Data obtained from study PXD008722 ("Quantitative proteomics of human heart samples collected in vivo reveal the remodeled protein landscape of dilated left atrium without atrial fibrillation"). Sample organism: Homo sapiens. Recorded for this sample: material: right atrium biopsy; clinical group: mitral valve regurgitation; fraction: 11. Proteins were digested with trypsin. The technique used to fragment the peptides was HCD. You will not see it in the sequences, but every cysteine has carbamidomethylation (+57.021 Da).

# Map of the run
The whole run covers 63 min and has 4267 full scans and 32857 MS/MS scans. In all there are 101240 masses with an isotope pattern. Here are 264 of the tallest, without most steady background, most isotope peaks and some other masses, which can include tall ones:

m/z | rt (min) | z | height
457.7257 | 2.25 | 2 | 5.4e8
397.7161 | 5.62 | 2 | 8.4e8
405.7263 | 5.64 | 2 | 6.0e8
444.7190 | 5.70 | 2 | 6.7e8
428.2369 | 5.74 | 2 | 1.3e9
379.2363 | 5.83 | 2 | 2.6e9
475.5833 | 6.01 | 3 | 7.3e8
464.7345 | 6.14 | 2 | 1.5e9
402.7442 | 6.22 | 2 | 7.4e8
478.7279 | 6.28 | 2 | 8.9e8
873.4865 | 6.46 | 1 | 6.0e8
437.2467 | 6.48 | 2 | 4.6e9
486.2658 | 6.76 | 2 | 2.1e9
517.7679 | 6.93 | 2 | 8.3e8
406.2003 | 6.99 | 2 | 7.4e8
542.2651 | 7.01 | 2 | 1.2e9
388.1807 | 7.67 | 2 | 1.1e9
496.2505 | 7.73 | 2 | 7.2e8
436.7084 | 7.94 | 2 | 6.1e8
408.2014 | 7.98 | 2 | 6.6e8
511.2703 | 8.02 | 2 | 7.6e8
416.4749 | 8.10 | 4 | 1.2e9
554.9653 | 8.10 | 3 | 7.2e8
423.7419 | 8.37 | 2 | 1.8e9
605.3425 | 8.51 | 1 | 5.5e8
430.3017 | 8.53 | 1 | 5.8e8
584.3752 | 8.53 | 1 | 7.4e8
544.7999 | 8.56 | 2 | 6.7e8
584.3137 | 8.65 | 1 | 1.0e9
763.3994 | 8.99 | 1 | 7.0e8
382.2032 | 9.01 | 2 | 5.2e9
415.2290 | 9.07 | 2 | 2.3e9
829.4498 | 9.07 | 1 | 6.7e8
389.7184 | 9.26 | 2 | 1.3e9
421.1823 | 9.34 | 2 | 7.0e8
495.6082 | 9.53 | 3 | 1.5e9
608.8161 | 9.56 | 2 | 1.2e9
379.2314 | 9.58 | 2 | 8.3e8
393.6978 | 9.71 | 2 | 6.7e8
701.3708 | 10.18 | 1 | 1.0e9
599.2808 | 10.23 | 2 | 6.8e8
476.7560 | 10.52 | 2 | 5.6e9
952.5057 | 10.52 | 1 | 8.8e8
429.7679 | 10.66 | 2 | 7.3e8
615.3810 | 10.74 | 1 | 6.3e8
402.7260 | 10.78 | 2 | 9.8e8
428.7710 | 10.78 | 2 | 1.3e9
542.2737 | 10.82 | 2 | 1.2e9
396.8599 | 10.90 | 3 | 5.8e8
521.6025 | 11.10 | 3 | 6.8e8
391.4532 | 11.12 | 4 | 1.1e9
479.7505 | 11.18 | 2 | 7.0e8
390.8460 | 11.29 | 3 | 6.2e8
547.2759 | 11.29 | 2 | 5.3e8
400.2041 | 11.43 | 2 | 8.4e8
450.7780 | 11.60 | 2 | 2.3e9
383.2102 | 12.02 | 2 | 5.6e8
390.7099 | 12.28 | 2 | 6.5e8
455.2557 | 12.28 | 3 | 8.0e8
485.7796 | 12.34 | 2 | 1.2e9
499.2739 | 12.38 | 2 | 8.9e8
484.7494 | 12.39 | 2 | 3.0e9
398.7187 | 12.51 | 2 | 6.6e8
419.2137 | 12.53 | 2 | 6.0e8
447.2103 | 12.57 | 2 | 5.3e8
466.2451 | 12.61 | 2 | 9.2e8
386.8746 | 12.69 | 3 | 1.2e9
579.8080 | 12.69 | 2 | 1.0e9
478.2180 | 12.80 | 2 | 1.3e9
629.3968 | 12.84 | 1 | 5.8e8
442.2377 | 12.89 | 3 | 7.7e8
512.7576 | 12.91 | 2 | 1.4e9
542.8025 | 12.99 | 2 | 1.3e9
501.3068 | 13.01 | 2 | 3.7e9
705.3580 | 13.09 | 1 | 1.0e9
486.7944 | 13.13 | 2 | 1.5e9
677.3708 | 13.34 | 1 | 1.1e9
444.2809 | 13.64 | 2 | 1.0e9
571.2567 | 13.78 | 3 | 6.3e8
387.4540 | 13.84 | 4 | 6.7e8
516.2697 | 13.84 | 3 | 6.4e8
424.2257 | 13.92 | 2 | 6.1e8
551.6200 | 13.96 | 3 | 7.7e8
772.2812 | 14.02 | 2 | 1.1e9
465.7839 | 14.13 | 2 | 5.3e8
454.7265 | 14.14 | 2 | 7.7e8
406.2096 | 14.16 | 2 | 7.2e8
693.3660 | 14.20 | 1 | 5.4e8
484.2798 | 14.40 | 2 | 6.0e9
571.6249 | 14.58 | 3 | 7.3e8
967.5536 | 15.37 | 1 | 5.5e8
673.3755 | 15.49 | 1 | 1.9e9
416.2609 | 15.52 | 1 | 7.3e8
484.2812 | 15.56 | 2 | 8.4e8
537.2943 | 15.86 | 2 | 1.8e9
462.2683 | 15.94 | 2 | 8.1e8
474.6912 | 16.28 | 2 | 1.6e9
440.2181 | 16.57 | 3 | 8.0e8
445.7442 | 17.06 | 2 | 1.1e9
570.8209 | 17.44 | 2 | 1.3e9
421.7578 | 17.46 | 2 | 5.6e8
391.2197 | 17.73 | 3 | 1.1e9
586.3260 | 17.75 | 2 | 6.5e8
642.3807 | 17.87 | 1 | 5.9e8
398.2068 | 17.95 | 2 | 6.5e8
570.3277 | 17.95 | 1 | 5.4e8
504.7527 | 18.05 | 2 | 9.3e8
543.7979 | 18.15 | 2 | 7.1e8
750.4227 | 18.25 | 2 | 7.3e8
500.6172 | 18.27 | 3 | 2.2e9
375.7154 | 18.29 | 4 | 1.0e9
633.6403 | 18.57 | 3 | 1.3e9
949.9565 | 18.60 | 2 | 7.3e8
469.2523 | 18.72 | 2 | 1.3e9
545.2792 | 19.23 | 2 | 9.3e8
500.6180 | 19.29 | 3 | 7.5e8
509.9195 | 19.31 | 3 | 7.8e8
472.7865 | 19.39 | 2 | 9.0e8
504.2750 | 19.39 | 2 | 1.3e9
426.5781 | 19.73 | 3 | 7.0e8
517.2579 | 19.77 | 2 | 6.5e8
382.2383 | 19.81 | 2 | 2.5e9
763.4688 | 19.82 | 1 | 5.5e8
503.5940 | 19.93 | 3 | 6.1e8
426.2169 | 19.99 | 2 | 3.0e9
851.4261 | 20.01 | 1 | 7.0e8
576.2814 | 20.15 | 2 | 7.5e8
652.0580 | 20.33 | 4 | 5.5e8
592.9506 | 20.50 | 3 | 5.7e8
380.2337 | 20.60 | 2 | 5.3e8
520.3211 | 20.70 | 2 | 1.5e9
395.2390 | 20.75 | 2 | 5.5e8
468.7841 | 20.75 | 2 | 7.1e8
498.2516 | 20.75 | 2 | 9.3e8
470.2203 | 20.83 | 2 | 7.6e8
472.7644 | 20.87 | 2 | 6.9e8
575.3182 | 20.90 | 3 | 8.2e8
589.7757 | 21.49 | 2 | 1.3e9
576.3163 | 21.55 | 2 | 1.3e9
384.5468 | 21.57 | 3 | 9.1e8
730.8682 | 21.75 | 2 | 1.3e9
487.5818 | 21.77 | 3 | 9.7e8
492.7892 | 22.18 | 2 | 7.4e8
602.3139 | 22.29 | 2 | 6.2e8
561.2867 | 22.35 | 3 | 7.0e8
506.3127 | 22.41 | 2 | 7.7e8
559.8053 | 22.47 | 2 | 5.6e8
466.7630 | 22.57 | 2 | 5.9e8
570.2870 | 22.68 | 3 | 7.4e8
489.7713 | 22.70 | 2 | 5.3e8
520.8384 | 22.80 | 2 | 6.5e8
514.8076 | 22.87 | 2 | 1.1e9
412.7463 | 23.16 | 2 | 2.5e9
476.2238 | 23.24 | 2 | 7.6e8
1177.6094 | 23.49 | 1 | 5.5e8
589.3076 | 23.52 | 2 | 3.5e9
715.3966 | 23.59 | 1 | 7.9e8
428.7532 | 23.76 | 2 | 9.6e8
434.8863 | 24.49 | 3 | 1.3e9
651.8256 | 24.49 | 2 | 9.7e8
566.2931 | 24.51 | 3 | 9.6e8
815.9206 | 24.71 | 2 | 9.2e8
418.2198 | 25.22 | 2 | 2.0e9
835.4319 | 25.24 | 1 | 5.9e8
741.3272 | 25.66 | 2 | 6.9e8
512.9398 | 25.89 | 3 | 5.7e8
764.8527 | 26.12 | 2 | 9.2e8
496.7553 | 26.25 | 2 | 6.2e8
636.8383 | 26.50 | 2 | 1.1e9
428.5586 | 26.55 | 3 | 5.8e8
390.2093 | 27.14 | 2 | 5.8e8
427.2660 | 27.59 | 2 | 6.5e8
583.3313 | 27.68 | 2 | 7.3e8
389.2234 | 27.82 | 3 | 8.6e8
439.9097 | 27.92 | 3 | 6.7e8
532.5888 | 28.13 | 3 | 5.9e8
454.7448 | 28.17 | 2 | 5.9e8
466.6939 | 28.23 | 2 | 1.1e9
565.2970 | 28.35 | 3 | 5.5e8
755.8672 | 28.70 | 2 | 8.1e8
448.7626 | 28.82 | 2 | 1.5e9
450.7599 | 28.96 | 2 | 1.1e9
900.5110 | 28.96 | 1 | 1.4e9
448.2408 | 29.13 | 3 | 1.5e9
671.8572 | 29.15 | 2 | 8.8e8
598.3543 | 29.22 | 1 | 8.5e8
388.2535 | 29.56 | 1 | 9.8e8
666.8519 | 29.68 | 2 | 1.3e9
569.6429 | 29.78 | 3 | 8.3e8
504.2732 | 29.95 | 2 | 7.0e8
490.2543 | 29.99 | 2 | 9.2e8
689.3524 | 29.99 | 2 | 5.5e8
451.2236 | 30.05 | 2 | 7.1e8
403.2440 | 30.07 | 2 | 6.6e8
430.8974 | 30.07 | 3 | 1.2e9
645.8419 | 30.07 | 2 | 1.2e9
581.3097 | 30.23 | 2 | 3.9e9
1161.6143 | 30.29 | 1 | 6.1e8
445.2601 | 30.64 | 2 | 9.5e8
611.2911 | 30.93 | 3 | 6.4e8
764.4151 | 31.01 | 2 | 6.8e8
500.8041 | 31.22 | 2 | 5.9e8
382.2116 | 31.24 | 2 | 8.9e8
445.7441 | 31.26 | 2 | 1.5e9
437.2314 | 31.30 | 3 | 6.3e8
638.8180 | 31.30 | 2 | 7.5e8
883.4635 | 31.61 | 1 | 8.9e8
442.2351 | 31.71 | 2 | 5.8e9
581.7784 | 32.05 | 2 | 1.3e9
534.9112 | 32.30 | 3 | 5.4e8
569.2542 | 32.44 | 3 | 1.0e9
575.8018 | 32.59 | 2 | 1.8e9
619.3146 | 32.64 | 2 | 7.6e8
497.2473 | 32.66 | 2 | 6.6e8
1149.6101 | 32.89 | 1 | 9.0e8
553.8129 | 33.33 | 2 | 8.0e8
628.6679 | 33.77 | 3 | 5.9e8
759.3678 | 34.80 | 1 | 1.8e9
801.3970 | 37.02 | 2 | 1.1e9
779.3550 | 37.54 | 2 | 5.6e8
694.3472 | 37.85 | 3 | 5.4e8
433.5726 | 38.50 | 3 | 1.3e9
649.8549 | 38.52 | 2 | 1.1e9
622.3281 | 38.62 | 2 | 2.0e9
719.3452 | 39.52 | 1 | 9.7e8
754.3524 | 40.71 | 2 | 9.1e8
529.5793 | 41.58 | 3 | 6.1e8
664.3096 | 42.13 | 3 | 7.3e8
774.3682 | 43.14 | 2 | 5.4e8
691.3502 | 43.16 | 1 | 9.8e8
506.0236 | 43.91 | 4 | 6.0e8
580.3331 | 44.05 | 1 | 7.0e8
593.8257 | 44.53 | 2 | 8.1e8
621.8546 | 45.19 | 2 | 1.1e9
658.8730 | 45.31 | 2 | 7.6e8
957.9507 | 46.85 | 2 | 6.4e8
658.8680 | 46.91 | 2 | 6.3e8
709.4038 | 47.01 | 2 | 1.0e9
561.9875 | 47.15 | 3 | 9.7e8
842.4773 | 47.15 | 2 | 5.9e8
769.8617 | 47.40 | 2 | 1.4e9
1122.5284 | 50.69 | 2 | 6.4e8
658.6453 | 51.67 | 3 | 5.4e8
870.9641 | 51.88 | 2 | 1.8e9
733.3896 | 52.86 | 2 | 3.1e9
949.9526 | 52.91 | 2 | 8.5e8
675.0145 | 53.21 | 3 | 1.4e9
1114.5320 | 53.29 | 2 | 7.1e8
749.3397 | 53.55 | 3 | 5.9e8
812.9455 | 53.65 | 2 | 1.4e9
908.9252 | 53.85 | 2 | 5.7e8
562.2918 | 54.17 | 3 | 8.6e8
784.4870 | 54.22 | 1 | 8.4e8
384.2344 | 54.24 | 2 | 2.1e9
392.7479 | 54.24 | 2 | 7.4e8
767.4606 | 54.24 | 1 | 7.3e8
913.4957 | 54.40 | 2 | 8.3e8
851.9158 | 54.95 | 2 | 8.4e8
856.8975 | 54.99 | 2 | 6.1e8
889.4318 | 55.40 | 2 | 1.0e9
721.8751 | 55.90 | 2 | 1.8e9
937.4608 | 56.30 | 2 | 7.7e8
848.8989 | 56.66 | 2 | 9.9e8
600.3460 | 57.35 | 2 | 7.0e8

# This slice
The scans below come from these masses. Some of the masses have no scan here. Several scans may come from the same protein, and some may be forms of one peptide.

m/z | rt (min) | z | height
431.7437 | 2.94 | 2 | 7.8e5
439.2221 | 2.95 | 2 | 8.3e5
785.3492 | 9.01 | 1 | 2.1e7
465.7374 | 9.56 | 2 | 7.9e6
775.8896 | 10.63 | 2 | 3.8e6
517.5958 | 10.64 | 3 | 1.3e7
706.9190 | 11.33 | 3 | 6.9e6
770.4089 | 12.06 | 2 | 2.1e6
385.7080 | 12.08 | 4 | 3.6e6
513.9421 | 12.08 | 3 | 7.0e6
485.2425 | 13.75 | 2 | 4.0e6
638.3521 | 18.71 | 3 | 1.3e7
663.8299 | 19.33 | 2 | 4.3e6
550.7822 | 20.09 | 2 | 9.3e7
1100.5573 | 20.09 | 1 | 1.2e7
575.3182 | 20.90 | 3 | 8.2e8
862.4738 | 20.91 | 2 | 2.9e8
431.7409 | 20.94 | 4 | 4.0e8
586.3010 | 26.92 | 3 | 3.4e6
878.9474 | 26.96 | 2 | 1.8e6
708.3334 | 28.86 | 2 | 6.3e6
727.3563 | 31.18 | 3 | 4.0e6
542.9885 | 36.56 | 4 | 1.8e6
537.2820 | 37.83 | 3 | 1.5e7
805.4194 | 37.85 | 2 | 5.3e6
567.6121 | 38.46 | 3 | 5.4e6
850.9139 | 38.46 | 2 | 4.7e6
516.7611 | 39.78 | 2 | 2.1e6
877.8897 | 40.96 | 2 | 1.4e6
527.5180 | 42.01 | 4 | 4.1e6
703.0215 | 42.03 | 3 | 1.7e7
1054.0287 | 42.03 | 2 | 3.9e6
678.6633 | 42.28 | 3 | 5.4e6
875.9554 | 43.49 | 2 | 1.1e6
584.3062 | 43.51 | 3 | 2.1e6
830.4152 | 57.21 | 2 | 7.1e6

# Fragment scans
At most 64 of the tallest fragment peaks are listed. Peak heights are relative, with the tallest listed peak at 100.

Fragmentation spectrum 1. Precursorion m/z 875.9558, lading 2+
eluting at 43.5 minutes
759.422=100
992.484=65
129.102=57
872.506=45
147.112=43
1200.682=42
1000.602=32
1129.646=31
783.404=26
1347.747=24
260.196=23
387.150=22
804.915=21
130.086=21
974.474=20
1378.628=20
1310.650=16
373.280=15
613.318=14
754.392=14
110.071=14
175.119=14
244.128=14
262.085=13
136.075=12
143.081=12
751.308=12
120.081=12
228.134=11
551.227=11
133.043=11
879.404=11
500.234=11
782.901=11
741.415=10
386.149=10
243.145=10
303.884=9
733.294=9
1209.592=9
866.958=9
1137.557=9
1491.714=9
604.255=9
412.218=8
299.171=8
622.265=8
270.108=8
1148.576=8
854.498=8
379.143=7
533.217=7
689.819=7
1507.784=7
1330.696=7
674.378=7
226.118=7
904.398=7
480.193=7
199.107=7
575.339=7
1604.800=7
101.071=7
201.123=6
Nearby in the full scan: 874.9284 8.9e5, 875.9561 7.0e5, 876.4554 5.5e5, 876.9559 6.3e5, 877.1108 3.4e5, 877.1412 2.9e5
Hits: {"AATCFAEKLPSSN(+0.98)LLK": "98%"}
Peak identities:
mz,ion
120.08,imm. F
129.10,y1-H2O
130.09,y1-NH3
133.04,imm. C(cam)
143.08,b2
147.11,y1
226.12,b3-H2O
244.13,b3
260.20,y2
262.09,internal TC
373.28,y3
379.14,internal CFA
386.15,b4-H2O
387.15,internal PSSN(+0.98)
480.19,internal ATCF
500.23,internal PSSN(+0.98)L
533.22,b5-H2O
551.23,b5
575.34,y5
604.26,b6-H2O
613.32,internal PSSN(+0.98)LL
622.27,b6
674.38,y12^2
689.82,b13^2
733.29,b7-H2O
741.42,y7-H2O
751.31,b7
754.39,y13^2
759.42,y7
804.92,y14^2
854.50,y8-H2O
872.51,y8
879.40,b8
974.47,b9-H2O
992.48,b9
1000.60,y9
1129.65,y10
1200.68,y11
1347.75,y12
1378.63,b13
1491.71,b14
1507.78,y13
1604.80,b15

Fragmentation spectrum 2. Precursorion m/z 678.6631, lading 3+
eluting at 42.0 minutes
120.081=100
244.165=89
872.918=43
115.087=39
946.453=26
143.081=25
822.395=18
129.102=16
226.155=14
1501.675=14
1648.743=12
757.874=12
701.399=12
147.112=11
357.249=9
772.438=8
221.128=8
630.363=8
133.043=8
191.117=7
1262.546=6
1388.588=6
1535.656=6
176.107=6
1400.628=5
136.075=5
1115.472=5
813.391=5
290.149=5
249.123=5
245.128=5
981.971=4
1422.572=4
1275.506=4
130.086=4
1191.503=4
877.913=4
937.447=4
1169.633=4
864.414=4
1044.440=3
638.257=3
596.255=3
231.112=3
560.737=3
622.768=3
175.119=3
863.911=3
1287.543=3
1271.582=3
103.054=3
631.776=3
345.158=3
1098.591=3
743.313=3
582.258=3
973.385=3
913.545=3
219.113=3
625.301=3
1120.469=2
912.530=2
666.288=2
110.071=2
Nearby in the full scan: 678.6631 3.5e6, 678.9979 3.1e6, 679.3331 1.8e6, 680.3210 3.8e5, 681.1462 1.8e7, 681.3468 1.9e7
Hits: no reliable match

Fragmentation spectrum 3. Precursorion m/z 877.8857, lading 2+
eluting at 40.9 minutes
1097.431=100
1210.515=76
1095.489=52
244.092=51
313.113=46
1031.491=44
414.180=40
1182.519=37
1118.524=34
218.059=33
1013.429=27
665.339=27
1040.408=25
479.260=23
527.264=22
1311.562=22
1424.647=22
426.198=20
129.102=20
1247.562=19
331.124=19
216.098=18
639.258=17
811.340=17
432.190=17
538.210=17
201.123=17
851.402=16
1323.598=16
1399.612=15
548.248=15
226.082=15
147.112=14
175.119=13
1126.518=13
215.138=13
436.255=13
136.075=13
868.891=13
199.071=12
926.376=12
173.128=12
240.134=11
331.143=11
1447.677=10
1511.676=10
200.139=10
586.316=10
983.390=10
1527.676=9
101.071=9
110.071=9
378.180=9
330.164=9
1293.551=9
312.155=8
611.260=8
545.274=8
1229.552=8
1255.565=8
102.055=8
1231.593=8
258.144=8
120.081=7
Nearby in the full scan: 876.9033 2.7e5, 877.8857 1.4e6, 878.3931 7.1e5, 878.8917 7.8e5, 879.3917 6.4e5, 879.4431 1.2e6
Hits: {"NESLESPM(+15.99)GEWGFQK": "99%"}
Peak identities:
mz,ion
101.07,imm. Q
102.06,imm. E
120.08,imm. F
129.10,y1-H2O
147.11,y1
216.10,a2
226.08,b2-H2O
244.09,b2
258.14,y2-NH3
312.16,internal ESL-H2O
313.11,b3-H2O
330.16,internal ESL
331.12,b3
479.26,y4
548.25,y9^2
665.34,y5
851.40,y7
1031.49,y9-CH4SO
1095.49,y9
1118.52,y10-CH4SO
1182.52,y10
1247.56,y11-CH4SO
1293.55,y11-H2O
1311.56,y11
1424.65,y12
1447.68,y13-CH4SO
1511.68,y13
Probably mixed in: GCITIIGGGDTATCCAK [z=2] - b2 218.06, b3 331.14, y3 378.18, b4 432.19, y4 538.21, b5 545.27, y5 639.26, y7 811.34, y9 983.39, y10 1040.41, y11 1097.43, y12 1210.52, y13 1323.60

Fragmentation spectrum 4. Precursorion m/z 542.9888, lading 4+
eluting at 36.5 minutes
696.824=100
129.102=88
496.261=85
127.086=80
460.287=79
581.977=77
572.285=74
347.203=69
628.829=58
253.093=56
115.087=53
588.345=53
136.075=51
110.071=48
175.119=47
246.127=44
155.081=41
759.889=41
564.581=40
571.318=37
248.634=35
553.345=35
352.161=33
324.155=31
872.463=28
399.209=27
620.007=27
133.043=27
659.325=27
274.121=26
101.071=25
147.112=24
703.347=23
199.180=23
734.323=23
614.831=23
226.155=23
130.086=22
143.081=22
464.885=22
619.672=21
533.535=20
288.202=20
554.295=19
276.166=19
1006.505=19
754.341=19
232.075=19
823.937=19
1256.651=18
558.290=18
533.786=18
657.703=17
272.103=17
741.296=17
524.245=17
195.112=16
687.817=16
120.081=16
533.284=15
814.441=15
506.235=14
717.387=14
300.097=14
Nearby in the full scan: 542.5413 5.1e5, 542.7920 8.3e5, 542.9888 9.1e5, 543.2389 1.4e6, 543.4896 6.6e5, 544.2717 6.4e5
Hits: not identified
Several fragments fit a peptide of similar m/z: DHVYLQLHHLPPEQLATR [z=4] - y1 175.12, b2 253.09, y2 276.17, y3 347.20, b3 352.16, y4 460.29, y5 588.35, y6 717.39, y7 814.44, b8 1006.51, b10 1256.65

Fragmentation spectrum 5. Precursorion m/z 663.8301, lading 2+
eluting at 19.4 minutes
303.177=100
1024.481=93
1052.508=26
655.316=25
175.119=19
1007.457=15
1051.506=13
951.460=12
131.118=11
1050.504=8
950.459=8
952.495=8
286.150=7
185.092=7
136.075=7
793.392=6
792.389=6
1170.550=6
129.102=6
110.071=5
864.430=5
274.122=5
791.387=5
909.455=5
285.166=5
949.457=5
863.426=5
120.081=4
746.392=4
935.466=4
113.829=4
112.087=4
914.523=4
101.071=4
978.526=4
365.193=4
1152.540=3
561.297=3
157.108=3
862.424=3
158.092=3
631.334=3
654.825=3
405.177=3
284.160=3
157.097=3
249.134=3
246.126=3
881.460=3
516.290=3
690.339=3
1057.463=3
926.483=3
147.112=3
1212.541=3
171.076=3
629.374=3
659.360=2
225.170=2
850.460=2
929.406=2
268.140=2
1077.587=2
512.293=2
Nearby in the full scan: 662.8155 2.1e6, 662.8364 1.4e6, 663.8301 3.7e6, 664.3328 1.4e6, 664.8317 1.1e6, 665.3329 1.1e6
Hits: {"RLQNFSYDQR": "99%"}
Peak identities:
mz,ion
101.07,imm. Q
112.09,imm. R-NH3
120.08,imm. F
136.08,imm. Y
157.11,y1-H2O
158.09,y1-NH3
175.12,y1
285.17,y2-H2O
286.15,y2-NH3
303.18,y2
512.29,b4
654.83,prec-H2O^2
655.32,prec-NH3^2
659.36,b5
746.39,b6
881.46,a7
909.46,b7
929.41,y7
1007.46,b8-NH3
1024.48,b8
1057.46,y8
1152.54,b9
1170.55,y9

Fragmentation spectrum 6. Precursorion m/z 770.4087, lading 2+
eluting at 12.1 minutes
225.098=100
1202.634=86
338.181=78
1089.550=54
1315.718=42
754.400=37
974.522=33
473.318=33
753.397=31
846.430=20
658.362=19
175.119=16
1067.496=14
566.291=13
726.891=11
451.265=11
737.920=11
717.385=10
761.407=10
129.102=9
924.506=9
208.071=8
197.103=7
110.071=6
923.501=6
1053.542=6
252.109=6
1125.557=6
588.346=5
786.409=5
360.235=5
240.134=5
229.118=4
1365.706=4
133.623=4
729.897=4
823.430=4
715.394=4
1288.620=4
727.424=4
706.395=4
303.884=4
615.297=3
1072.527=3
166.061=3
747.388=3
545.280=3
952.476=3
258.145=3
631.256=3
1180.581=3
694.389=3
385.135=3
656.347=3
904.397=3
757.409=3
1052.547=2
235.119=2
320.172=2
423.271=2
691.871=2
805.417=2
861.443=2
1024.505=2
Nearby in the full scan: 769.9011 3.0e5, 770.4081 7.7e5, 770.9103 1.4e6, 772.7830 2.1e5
Hits: {"SHIIDKEEDIGKR": "99%"}
Peak identities:
mz,ion
110.07,imm. H
175.12,y1
197.10,a2
225.10,b2
229.12,internal ID
240.13,internal KE-H2O
258.15,internal KE
320.17,b3-H2O
338.18,b3
360.24,y3
423.27,a4
451.27,b4
473.32,y4
545.28,y9^2
566.29,b5
588.35,y5
658.36,y11^2
694.39,b6
717.39,y6
726.89,y12^2
761.41,prec-H2O^2
805.42,b7-H2O
823.43,b7
846.43,y7
952.48,b8
974.52,y8
1067.50,b9
1072.53,y9-NH3
1089.55,y9
1180.58,b10
1202.63,y10
1315.72,y11
1365.71,b12

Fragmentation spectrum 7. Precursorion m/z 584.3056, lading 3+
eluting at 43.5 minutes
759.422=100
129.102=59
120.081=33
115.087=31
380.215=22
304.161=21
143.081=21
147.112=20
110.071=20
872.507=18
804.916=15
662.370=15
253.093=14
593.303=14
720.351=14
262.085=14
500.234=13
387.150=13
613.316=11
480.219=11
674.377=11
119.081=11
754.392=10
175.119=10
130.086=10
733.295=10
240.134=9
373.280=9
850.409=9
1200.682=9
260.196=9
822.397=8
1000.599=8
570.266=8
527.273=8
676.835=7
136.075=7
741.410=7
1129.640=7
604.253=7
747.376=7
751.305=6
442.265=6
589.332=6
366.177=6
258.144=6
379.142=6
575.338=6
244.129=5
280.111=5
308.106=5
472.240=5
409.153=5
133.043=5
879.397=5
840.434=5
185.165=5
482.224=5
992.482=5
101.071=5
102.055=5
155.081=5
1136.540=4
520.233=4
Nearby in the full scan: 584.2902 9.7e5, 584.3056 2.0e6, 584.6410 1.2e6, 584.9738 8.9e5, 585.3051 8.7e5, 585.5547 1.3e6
Same neutral mass as scan 1, at another charge and at about the same time. Recurring here: that scan's y7, y8, y9, y10, y11, y12^2, y13^2 and y14^2.
Hits: {"AATCFAEKLPSSN(+0.98)LLK": "98%"}
Peak identities:
mz,ion
102.06,imm. E
115.09,a2
120.08,imm. F
129.10,y1-H2O
130.09,y1-NH3
133.04,imm. C(cam)
143.08,b2
147.11,y1
240.13,internal EK-H2O
244.13,b3
258.14,internal EK
260.20,y2
262.09,internal TC
280.11,internal CF-CO
308.11,internal CF
373.28,y3
379.14,internal CFA
380.22,y7^2
387.15,internal PSSN(+0.98)
409.15,internal TCF
442.27,internal AEKL
500.23,internal PSSN(+0.98)L
575.34,y5
604.25,b6-H2O
613.32,internal PSSN(+0.98)LL
662.37,y6
674.38,y12^2
733.30,b7-H2O
741.41,y7-H2O
751.31,b7
754.39,y13^2
759.42,y7
804.92,y14^2
840.43,y15^2
872.51,y8
879.40,b8
992.48,b9
1000.60,y9
1129.64,y10
1200.68,y11

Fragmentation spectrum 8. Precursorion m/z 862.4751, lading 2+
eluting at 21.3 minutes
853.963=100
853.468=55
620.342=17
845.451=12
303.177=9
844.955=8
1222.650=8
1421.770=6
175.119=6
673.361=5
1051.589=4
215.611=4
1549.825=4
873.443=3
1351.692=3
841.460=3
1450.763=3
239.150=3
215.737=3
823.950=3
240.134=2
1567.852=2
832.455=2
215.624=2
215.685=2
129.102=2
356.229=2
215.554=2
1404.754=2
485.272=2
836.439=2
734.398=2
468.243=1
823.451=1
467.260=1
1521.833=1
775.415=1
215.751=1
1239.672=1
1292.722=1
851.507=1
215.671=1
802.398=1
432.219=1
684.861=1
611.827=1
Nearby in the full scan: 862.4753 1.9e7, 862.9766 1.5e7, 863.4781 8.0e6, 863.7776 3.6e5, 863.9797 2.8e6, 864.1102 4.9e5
Hits: {"QKVEPLRAELQEGAR": "99%"}
Peak identities:
mz,ion
175.12,y1
239.15,b2-H2O
240.13,b2-NH3
303.18,y3
356.23,b3
432.22,y4
467.26,b4-H2O
468.24,b4-NH3
485.27,b4
611.83,y11-NH3^2
620.34,y11^2
673.36,y6
684.86,y12^2
734.40,y13^2
775.42,b14^2
802.40,y7
851.51,b7
853.47,prec-H2O^2
853.96,prec-NH3^2
873.44,y8
1051.59,b9
1222.65,y11-NH3
1239.67,y11
1292.72,b11
1351.69,y12-NH3
1404.75,b12-NH3
1421.77,b12
1450.76,y13-NH3
1521.83,a14
1549.83,b14

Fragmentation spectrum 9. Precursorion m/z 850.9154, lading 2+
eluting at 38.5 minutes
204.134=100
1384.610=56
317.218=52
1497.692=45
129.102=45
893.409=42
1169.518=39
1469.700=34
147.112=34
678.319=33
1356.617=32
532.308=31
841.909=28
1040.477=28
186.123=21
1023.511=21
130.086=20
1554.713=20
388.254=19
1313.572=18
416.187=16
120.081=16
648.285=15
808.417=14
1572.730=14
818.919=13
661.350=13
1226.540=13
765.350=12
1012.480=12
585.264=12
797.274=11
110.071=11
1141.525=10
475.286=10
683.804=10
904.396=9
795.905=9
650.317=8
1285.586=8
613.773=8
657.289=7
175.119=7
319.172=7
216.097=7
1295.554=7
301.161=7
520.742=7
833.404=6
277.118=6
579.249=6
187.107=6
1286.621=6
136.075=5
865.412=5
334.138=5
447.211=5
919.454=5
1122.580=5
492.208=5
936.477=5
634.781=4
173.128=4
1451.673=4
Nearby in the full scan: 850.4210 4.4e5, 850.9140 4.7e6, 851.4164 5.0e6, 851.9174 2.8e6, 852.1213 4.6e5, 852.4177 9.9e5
Hits: {"SGRDYVSQFEGSALGK": "99%"}
Peak identities:
mz,ion
120.08,imm. F
129.10,y1-H2O
130.09,y1-NH3
136.08,imm. Y
147.11,y1
186.12,y2-H2O
187.11,y2-NH3
204.13,y2
216.10,internal SQ
277.12,internal FE
301.16,b3
317.22,y3
334.14,internal FEG
388.25,y4
416.19,b4
447.21,b8^2
475.29,y5
492.21,internal SQFE
520.74,b9^2
532.31,y6
579.25,b5
585.26,b10^2
613.77,b11^2
648.29,b12-H2O^2
657.29,b12^2
661.35,y7
678.32,b6
683.80,b13-H2O^2
765.35,b7
808.42,y8
841.91,prec-H2O^2
865.41,a8
893.41,b8
919.45,y9-NH3
936.48,y9
1012.48,a9
1023.51,y10
1040.48,b9
1122.58,y11
1141.53,a10
1169.52,b10
1226.54,b11
1285.59,a12
1295.55,b12-H2O
1313.57,b12
1356.62,a13
1384.61,b13
1469.70,a14
1497.69,b14
1554.71,b15

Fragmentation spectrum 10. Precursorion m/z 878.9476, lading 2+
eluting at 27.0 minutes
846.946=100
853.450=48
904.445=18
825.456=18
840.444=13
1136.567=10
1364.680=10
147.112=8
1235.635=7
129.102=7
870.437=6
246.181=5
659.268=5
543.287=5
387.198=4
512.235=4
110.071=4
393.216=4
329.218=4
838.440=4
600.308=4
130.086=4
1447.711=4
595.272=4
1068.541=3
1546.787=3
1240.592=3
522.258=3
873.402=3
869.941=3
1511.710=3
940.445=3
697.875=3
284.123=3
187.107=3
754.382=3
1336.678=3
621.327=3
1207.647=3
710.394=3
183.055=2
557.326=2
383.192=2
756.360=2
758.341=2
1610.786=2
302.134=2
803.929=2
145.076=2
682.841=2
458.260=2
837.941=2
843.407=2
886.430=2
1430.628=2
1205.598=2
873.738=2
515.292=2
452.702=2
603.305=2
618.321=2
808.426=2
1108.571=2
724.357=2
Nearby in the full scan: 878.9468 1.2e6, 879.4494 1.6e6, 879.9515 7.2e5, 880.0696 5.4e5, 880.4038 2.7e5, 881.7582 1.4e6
Hits: {"RTEGVGPGVPGEVEM(+15.99)VK": "99%"}
Peak identities:
mz,ion
129.10,y1-H2O
130.09,y1-NH3
147.11,y1
246.18,y2
284.12,internal PGE
329.22,y3-CH4SO
383.19,internal VPGE
387.20,b3
393.22,y3
458.26,y4-CH4SO
512.24,internal PGEVE
515.29,a5
522.26,y4
543.29,b5
557.33,y5-CH4SO
600.31,b6
618.32,b13^2
621.33,y5
659.27,internal PGEVEM(+15.99)
682.84,b14^2
754.38,b8
756.36,b15^2
825.46,a9
840.44,y8-CH4SO
846.95,prec-CH4SO^2
853.45,b9
869.94,prec-H2O^2
870.44,prec-NH3^2
886.43,y8-H2O
904.45,y8
1108.57,a12
1136.57,b12
1207.65,a13
1235.64,b13
1336.68,a14
1364.68,b14
1447.71,b15-CH4SO
1511.71,b15
1546.79,b16-CH4SO
1610.79,b16

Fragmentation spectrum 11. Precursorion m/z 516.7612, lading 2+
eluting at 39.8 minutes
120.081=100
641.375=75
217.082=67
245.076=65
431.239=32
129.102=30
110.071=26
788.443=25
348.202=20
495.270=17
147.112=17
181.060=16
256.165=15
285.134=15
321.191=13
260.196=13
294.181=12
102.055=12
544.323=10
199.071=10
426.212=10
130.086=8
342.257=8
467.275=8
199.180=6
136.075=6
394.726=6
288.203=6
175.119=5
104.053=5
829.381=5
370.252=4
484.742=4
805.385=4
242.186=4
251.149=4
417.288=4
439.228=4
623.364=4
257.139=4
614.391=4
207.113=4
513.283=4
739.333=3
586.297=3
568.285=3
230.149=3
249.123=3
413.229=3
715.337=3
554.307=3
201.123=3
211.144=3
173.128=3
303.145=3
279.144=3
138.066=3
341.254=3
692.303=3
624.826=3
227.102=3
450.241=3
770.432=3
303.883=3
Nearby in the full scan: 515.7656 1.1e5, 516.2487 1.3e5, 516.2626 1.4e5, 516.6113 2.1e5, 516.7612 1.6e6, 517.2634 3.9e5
Hits: {"DEFPLHFK": "99%"}
Peak identities:
mz,ion
102.06,imm. E
110.07,imm. H
120.08,imm. F
129.10,y1-H2O
130.09,y1-NH3
147.11,y1
211.14,internal PL
217.08,a2
245.08,b2
251.15,internal LH
257.14,internal HF-CO
285.13,internal HF
294.18,y2
321.19,y5^2
348.20,internal PLH
394.73,y6^2
413.23,y3-H2O
431.24,y3
450.24,y7-H2O^2
495.27,internal FPLH
544.32,y4
641.38,y5
739.33,b6
788.44,y6

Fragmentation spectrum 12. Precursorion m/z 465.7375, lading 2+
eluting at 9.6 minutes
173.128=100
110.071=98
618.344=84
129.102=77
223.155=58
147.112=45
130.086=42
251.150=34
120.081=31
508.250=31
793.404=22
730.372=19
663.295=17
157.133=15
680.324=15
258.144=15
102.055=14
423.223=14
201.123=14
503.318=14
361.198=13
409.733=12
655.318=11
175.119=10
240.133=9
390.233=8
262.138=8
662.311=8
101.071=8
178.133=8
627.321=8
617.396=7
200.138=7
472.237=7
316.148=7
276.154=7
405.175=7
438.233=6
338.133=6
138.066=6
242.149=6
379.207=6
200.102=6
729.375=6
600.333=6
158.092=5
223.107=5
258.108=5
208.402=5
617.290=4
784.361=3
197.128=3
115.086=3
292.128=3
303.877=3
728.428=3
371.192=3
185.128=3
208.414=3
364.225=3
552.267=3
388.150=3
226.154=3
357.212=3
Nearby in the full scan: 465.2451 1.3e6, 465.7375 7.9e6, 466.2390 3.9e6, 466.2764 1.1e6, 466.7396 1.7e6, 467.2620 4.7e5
Hits: {"HIQEFEK": "99%"}
Peak identities:
mz,ion
101.07,imm. Q
102.06,imm. E
110.07,imm. H
120.08,imm. F
129.10,y1-H2O
130.09,y1-NH3
147.11,y1
223.16,a2
242.15,internal IQ
251.15,b2
258.11,internal QE
258.14,y2-H2O
276.15,y2
361.20,b3-H2O
371.19,internal IQE
379.21,b3
405.18,internal QEF
423.22,y3
508.25,b4
552.27,y4
627.32,a5
655.32,b5
662.31,y5-H2O
663.30,y5-NH3
680.32,y5
784.36,b6
793.40,y6

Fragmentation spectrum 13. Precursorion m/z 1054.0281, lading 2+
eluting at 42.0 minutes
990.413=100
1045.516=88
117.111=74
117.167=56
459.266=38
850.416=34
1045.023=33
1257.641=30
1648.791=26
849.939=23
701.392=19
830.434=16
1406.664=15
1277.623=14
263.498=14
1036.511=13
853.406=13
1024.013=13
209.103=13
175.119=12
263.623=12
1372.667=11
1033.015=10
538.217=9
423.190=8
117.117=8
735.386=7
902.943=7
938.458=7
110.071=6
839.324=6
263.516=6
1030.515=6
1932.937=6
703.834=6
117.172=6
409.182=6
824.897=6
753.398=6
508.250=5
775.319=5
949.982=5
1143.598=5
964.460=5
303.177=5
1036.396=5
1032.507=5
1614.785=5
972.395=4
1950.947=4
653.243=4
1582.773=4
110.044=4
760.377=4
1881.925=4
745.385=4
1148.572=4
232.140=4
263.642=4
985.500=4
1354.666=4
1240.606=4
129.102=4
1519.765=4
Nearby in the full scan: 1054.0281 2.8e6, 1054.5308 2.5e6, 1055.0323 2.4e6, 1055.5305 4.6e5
Hits: {"HAAEVARDNLAEELEGVAGR": "99%"}
Peak identities:
mz,ion
110.07,imm. H
175.12,y1
209.10,b2
232.14,y2
303.18,y3
409.18,b4
459.27,y5
508.25,b5
701.39,y7
703.83,b13^2
735.39,b7
760.38,b14^2
824.90,b15^2
830.43,y8
849.94,y16^2
850.42,b8
853.41,b16^2
902.94,b17^2
938.46,b18^2
949.98,y18^2
964.46,b9
985.50,y19^2
1030.52,y10
1045.02,prec-H2O^2
1045.52,prec-NH3^2
1143.60,y11
1148.57,b11
1240.61,y12-NH3
1257.64,y12
1277.62,b12
1354.67,y13-H2O
1372.67,y13
1406.66,b13
1582.77,y15-NH3
1648.79,b15
1881.93,y18-NH3
1932.94,b19

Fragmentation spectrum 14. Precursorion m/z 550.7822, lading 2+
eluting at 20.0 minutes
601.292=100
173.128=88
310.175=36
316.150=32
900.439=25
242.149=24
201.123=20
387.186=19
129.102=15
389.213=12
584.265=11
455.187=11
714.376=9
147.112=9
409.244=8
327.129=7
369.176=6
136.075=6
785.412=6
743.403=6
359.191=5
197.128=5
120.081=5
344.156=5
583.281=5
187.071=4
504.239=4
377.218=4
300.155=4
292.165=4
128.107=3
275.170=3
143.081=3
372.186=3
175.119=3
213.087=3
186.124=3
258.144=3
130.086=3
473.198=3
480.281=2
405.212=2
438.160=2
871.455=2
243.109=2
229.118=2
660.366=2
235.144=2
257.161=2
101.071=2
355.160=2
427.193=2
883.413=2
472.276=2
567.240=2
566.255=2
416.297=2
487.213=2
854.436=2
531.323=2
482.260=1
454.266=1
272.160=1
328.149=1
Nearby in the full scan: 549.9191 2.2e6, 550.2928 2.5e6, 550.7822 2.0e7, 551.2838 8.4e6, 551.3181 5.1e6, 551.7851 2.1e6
Hits: {"SIDAIPDNQK": "99%"}
Peak identities:
mz,ion
101.07,imm. Q
129.10,y1-H2O
130.09,y1-NH3
147.11,y1
173.13,a2
187.07,internal DA
201.12,b2
213.09,internal PD
229.12,internal ID
243.11,internal NQ
257.16,y2-H2O
258.14,y2-NH3
275.17,y2
300.16,internal IDA
316.15,b3
327.13,internal PDN
359.19,a4
369.18,b4-H2O
372.19,y3-NH3
387.19,b4
389.21,y3
455.19,internal PDNQ
482.26,b5-H2O
487.21,y4-NH3
504.24,y4
583.28,y5-H2O
584.27,y5-NH3
601.29,y5
714.38,y6
785.41,y7
883.41,y8-NH3
900.44,y8

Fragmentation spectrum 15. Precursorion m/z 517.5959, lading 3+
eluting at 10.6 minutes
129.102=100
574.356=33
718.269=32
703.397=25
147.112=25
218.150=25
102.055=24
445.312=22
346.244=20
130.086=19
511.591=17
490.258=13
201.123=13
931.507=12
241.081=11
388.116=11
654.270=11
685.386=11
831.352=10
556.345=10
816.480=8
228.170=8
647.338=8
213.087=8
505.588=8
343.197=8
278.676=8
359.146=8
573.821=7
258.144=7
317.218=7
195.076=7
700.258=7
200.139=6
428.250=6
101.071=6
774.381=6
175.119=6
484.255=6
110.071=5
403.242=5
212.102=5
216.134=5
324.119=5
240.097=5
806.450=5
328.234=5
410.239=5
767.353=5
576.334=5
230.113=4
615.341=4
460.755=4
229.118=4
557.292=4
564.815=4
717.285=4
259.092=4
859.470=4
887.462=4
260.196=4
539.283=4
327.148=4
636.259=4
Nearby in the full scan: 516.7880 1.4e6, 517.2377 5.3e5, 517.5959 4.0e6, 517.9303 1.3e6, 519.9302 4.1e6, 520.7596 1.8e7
Hits: {"QEM(+15.99)SKDLEEVKAK": "99%"}
Peak identities:
mz,ion
101.07,a1
102.06,imm. E
129.10,y1-H2O
130.09,y1-NH3
147.11,y1
200.14,y2-H2O
201.12,y2-NH3
216.13,internal SK
218.15,y2
228.17,internal VK
229.12,internal DL
230.11,a2
240.10,b2-H2O
241.08,b2-NH3
259.09,internal EE
278.68,y5-H2O^2
328.23,y3-H2O
343.20,y6-H2O^2
346.24,y3
359.15,b6-H2O^2
388.12,b3-NH3
428.25,internal EVKA
445.31,y4
511.59,prec-H2O^3
556.35,y5-H2O
564.82,y10-H2O^2
573.82,y10^2
574.36,y5
615.34,y11-CH4SO^2
647.34,y11^2
685.39,y6-H2O
703.40,y6
717.29,b6-H2O
718.27,b6-NH3
816.48,y7
831.35,b7-NH3
931.51,y8

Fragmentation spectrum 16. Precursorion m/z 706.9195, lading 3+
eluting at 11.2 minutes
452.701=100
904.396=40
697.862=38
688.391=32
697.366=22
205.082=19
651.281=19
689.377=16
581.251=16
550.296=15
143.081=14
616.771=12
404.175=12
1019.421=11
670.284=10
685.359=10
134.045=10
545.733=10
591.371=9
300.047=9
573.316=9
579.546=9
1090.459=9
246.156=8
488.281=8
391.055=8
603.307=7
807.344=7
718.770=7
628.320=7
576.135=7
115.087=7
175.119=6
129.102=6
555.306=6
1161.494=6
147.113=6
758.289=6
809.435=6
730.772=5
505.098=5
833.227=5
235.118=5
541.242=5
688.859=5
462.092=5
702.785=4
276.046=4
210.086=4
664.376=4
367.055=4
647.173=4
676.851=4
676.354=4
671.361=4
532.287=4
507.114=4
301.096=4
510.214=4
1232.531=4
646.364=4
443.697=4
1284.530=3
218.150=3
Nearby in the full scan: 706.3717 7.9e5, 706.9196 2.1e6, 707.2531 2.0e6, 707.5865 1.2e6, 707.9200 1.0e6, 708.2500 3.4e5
Hits: unidentified

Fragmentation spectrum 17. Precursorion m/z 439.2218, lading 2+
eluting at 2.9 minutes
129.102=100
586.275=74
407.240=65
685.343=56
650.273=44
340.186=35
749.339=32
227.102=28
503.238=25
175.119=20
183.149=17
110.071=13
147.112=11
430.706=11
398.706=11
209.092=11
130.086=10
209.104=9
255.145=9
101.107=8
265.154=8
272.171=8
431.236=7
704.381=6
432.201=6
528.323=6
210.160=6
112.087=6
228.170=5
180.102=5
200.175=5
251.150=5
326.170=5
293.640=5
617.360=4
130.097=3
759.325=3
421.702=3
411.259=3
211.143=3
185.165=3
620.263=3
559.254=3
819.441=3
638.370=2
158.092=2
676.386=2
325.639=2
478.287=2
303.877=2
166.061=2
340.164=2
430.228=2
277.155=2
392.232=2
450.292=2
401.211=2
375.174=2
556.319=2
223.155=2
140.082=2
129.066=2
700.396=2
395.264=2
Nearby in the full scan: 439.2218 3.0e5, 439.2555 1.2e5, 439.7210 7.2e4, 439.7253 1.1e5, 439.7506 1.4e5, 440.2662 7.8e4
Hits: {"KVM(+15.99)ACPR": "99%"}
Peak identities:
mz,ion
101.11,a1
112.09,imm. R-NH3
158.09,y1-NH3
175.12,y1
200.18,a2
210.16,b2-H2O
211.14,b2-NH3
228.17,b2
255.15,y2-NH3
272.17,y2
293.64,y5-CH4SO^2
325.64,y5^2
375.17,y6^2
430.71,prec-NH3^2
432.20,y3
503.24,y4
586.28,y5-CH4SO
650.27,y5
685.34,y6-CH4SO
749.34,y6

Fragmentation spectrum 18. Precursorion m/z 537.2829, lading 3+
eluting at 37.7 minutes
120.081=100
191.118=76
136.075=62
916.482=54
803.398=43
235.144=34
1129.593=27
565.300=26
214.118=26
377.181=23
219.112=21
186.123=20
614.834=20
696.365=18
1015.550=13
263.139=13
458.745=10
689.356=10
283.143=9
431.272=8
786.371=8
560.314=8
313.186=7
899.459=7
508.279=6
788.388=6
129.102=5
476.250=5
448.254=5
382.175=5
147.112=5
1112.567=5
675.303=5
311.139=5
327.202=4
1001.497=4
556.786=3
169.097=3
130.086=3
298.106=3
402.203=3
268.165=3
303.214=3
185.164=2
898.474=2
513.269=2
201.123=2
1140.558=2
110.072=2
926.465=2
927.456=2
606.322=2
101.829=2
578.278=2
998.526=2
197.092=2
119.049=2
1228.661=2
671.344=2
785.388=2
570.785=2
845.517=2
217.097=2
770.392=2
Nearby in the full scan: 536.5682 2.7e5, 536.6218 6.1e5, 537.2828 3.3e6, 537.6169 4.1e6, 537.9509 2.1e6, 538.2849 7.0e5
Hits: {"AFYVNVLNEEQRK": "99%"}
Peak identities:
mz,ion
120.08,imm. F
129.10,y1-H2O
130.09,y1-NH3
136.08,imm. Y
147.11,y1
186.12,internal VN-CO
191.12,a2
214.12,internal VN
219.11,b2
235.14,internal YV-CO
263.14,internal YV
283.14,internal FY-CO
303.21,y2
311.14,internal FY
313.19,internal VNV
327.20,internal NVL
377.18,internal YVN
382.18,b3
402.20,y6^2
431.27,y3
458.75,y7^2
476.25,internal YVNV
508.28,y8^2
556.79,y9-NH3^2
560.31,y4
565.30,y9^2
606.32,y10-NH3^2
614.83,y10^2
671.34,y5-H2O
689.36,y5
696.37,y11^2
785.39,y6-H2O
786.37,y6-NH3
803.40,y6
898.47,y7-H2O
899.46,y7-NH3
916.48,y7
998.53,y8-NH3
1015.55,y8
1112.57,y9-NH3
1129.59,y9
1228.66,y10

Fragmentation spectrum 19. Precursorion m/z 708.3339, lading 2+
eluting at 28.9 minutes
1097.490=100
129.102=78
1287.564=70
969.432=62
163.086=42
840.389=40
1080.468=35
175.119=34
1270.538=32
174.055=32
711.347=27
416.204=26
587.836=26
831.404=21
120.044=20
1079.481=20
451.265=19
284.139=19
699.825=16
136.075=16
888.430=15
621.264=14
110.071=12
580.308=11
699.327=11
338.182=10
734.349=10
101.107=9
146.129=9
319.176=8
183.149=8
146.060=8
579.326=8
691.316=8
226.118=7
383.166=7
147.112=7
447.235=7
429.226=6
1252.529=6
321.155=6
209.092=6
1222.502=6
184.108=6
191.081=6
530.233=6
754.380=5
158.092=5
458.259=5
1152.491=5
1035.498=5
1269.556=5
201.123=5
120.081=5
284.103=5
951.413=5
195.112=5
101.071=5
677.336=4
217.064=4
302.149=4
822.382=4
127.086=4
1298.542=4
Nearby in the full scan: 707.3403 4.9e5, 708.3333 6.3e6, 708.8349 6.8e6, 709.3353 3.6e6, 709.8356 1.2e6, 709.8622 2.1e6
Hits: {"KW(+3.99)QEEMELYR": "90%"}
Peak identities:
mz,ion
101.07,imm. Q
101.11,a1
136.08,imm. Y
158.09,y1-NH3
175.12,y1
302.15,b2-NH3
319.18,b2
321.16,y2-NH3
338.18,y2
429.23,b3-H2O
447.24,b3
451.27,y3
580.31,y4
699.33,prec-H2O^2
699.83,prec-NH3^2
711.35,y5
822.38,y6-H2O
840.39,y6
951.41,y7-H2O
969.43,y7
1079.48,y8-H2O
1080.47,y8-NH3
1097.49,y8
1269.56,y9-H2O
1270.54,y9-NH3
1287.56,y9

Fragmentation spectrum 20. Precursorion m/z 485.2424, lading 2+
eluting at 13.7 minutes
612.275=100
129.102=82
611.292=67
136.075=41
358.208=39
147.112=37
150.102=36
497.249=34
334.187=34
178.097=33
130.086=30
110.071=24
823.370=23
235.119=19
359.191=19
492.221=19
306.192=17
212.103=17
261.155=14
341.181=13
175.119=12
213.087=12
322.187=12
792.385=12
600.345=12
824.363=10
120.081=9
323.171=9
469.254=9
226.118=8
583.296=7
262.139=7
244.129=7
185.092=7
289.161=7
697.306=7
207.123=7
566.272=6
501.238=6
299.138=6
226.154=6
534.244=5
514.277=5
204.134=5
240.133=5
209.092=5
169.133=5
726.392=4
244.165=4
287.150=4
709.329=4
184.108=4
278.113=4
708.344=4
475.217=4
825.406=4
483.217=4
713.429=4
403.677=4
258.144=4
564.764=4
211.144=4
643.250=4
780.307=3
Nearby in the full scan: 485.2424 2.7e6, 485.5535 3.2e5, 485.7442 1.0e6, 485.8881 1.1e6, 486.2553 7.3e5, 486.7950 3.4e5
Hits: {"TPEFHPNK": "90%"}
Peak identities:
mz,ion
110.07,imm. H
120.08,imm. F
129.10,y1-H2O
130.09,y1-NH3
147.11,y1
244.13,y2-NH3
261.16,y2
341.18,y3-NH3
358.21,y3
403.68,b7-NH3^2
475.22,b4
612.28,b5
709.33,b6
823.37,b7

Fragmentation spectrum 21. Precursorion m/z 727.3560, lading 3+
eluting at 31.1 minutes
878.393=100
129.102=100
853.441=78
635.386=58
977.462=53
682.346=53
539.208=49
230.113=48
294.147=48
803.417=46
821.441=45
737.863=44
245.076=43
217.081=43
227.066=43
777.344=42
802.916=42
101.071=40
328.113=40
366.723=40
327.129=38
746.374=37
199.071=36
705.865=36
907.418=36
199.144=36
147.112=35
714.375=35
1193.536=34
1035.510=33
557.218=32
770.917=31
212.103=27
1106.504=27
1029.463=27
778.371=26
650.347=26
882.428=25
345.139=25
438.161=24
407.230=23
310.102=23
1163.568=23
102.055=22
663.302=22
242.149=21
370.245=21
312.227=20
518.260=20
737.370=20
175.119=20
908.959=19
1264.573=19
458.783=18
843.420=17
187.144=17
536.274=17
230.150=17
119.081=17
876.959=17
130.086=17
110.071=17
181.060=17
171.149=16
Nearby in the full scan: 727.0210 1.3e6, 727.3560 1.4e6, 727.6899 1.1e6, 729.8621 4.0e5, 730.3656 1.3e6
Hits: {"EDTQTLQSLQKENQELM(+15.99)K picked at isotope +1": "99%"}
Peak identities:
mz,ion
101.07,imm. Q
102.06,a1
129.10,y1-H2O
130.09,y1-NH3
147.11,y1
212.10,internal TQ-H2O
217.08,a2
227.07,b2-H2O
230.11,internal TQ
230.15,y2-CH4SO
242.15,internal LQ
245.08,b2
294.15,y2
327.13,internal DTQ-H2O
328.11,b3-H2O
345.14,internal DTQ
370.25,internal LQK
407.23,y3
518.26,y8^2
536.27,y4
557.22,b5-H2O
650.35,y11-CH4SO^2
682.35,y11^2
714.38,y6-CH4SO
737.37,y12-H2O^2
737.86,y12-NH3^2
746.37,y12^2
770.92,y13-CH4SO^2
778.37,y6
802.92,y13^2
803.42,y13^2+i
821.44,y14-CH4SO^2
843.42,y7-CH4SO
853.44,y14^2
907.42,y7
908.96,y15-NH3^2
1035.51,y8
1163.57,y9

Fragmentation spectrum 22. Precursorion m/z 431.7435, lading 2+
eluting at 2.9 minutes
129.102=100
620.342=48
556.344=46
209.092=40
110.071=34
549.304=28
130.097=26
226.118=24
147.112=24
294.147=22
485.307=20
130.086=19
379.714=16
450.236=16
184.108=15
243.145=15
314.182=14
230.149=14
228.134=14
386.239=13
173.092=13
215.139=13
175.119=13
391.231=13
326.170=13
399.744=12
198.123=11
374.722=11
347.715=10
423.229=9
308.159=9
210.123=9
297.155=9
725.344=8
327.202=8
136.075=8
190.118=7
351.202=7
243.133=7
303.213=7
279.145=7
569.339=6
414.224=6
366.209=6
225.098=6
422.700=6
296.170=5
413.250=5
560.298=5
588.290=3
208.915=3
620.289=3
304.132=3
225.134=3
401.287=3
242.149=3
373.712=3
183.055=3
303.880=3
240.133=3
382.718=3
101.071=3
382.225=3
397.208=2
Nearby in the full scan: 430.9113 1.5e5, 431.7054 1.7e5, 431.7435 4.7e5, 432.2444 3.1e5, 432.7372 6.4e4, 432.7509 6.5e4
Hits: {"NKAVGVM(+15.99)K": "99%"}
Peak identities:
mz,ion
129.10,y1-H2O
130.09,y1-NH3
147.11,y1
198.12,b4-H2O^2
225.13,b2-H2O
226.12,b2-NH3
228.13,internal AVG
230.15,y2-CH4SO
243.15,b2
294.15,y2
296.17,b3-H2O
297.16,b3-NH3
304.13,internal GVM(+15.99)
314.18,b3
327.20,internal AVGV
366.21,y7-NH3^2
374.72,y7^2
386.24,y4-CH4SO
399.74,prec-CH4SO^2
413.25,b4
423.23,prec-NH3^2
450.24,y4
485.31,y5-CH4SO
549.30,y5
556.34,y6-CH4SO
569.34,b6
620.34,y6

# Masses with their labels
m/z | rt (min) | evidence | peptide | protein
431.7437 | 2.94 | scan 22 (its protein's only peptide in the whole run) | NKAVGVM(+15.99)K | METAP1 (rests on one peptide)
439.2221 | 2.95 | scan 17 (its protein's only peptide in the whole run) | KVM(+15.99)ACPR | MTARC2 (rests on one peptide)
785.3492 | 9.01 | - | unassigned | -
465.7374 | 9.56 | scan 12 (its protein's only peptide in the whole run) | HIQEFEK | RB1CC1 (rests on one peptide)
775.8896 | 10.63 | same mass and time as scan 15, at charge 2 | QEM(+15.99)SKDLEEVKAK | APOA1
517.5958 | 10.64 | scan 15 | QEM(+15.99)SKDLEEVKAK | APOA1
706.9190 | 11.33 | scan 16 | unassigned | -
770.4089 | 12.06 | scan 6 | SHIIDKEEDIGKR | PNPLA8
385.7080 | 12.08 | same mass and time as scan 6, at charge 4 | SHIIDKEEDIGKR | PNPLA8
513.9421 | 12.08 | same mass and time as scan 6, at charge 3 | SHIIDKEEDIGKR | PNPLA8
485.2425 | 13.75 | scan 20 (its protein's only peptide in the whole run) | TPEFHPNK | JMJD8 (rests on one peptide)
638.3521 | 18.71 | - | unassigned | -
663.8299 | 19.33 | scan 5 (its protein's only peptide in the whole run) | RLQNFSYDQR | RBM12 (rests on one peptide)
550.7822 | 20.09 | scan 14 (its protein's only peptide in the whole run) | SIDAIPDNQK | CAPZB (rests on one peptide)
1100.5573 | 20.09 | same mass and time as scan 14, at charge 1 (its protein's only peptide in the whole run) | SIDAIPDNQK | CAPZB (rests on one peptide)
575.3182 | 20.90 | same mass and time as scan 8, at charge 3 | QKVEPLRAELQEGAR | APOA1
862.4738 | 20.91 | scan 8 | QKVEPLRAELQEGAR | APOA1
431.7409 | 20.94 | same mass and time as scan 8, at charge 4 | QKVEPLRAELQEGAR | APOA1
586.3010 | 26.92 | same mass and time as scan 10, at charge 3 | RTEGVGPGVPGEVEM(+15.99)VK | MAPK3
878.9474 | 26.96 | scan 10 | RTEGVGPGVPGEVEM(+15.99)VK | MAPK3
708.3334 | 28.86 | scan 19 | KW(+3.99)QEEMELYR | APOA1
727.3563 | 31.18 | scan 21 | EDTQTLQSLQKENQELM(+15.99)K picked at isotope +1 | NES
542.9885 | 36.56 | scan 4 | unassigned | -
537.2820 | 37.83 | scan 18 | AFYVNVLNEEQRK | CAT
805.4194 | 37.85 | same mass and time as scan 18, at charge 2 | AFYVNVLNEEQRK | CAT
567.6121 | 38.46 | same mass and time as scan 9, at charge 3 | SGRDYVSQFEGSALGK | APOA1
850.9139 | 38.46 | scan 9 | SGRDYVSQFEGSALGK | APOA1
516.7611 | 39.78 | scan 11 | DEFPLHFK | FBXO40
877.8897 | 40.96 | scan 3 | NESLESPM(+15.99)GEWGFQK | STBD1
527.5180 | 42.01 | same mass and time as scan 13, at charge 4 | HAAEVARDNLAEELEGVAGR | NES
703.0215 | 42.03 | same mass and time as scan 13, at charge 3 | HAAEVARDNLAEELEGVAGR | NES
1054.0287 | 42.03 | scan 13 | HAAEVARDNLAEELEGVAGR | NES
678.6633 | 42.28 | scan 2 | unassigned | -
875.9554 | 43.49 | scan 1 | AATCFAEKLPSSN(+0.98)LLK | STBD1
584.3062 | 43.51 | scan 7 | AATCFAEKLPSSN(+0.98)LLK | STBD1
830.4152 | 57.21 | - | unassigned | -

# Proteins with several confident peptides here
- Scans 1, 3 and 7: 2 peptides of Starch-binding domain-containing protein 1 (STBD1, O95210). These scans cover residues 143-157 and 165-180 of its 358 residues.
- Scans 8, 9, 15 and 19: 4 peptides of Apolipoprotein A-I (APOA1, P02647). These scans cover residues 49-64, 108-120 and 131-155 of its 267 residues.
- Scans 13 and 21: 2 peptides of Nestin (NES, P48681). These scans cover residues 75-94 and 620-637 of its 1621 residues.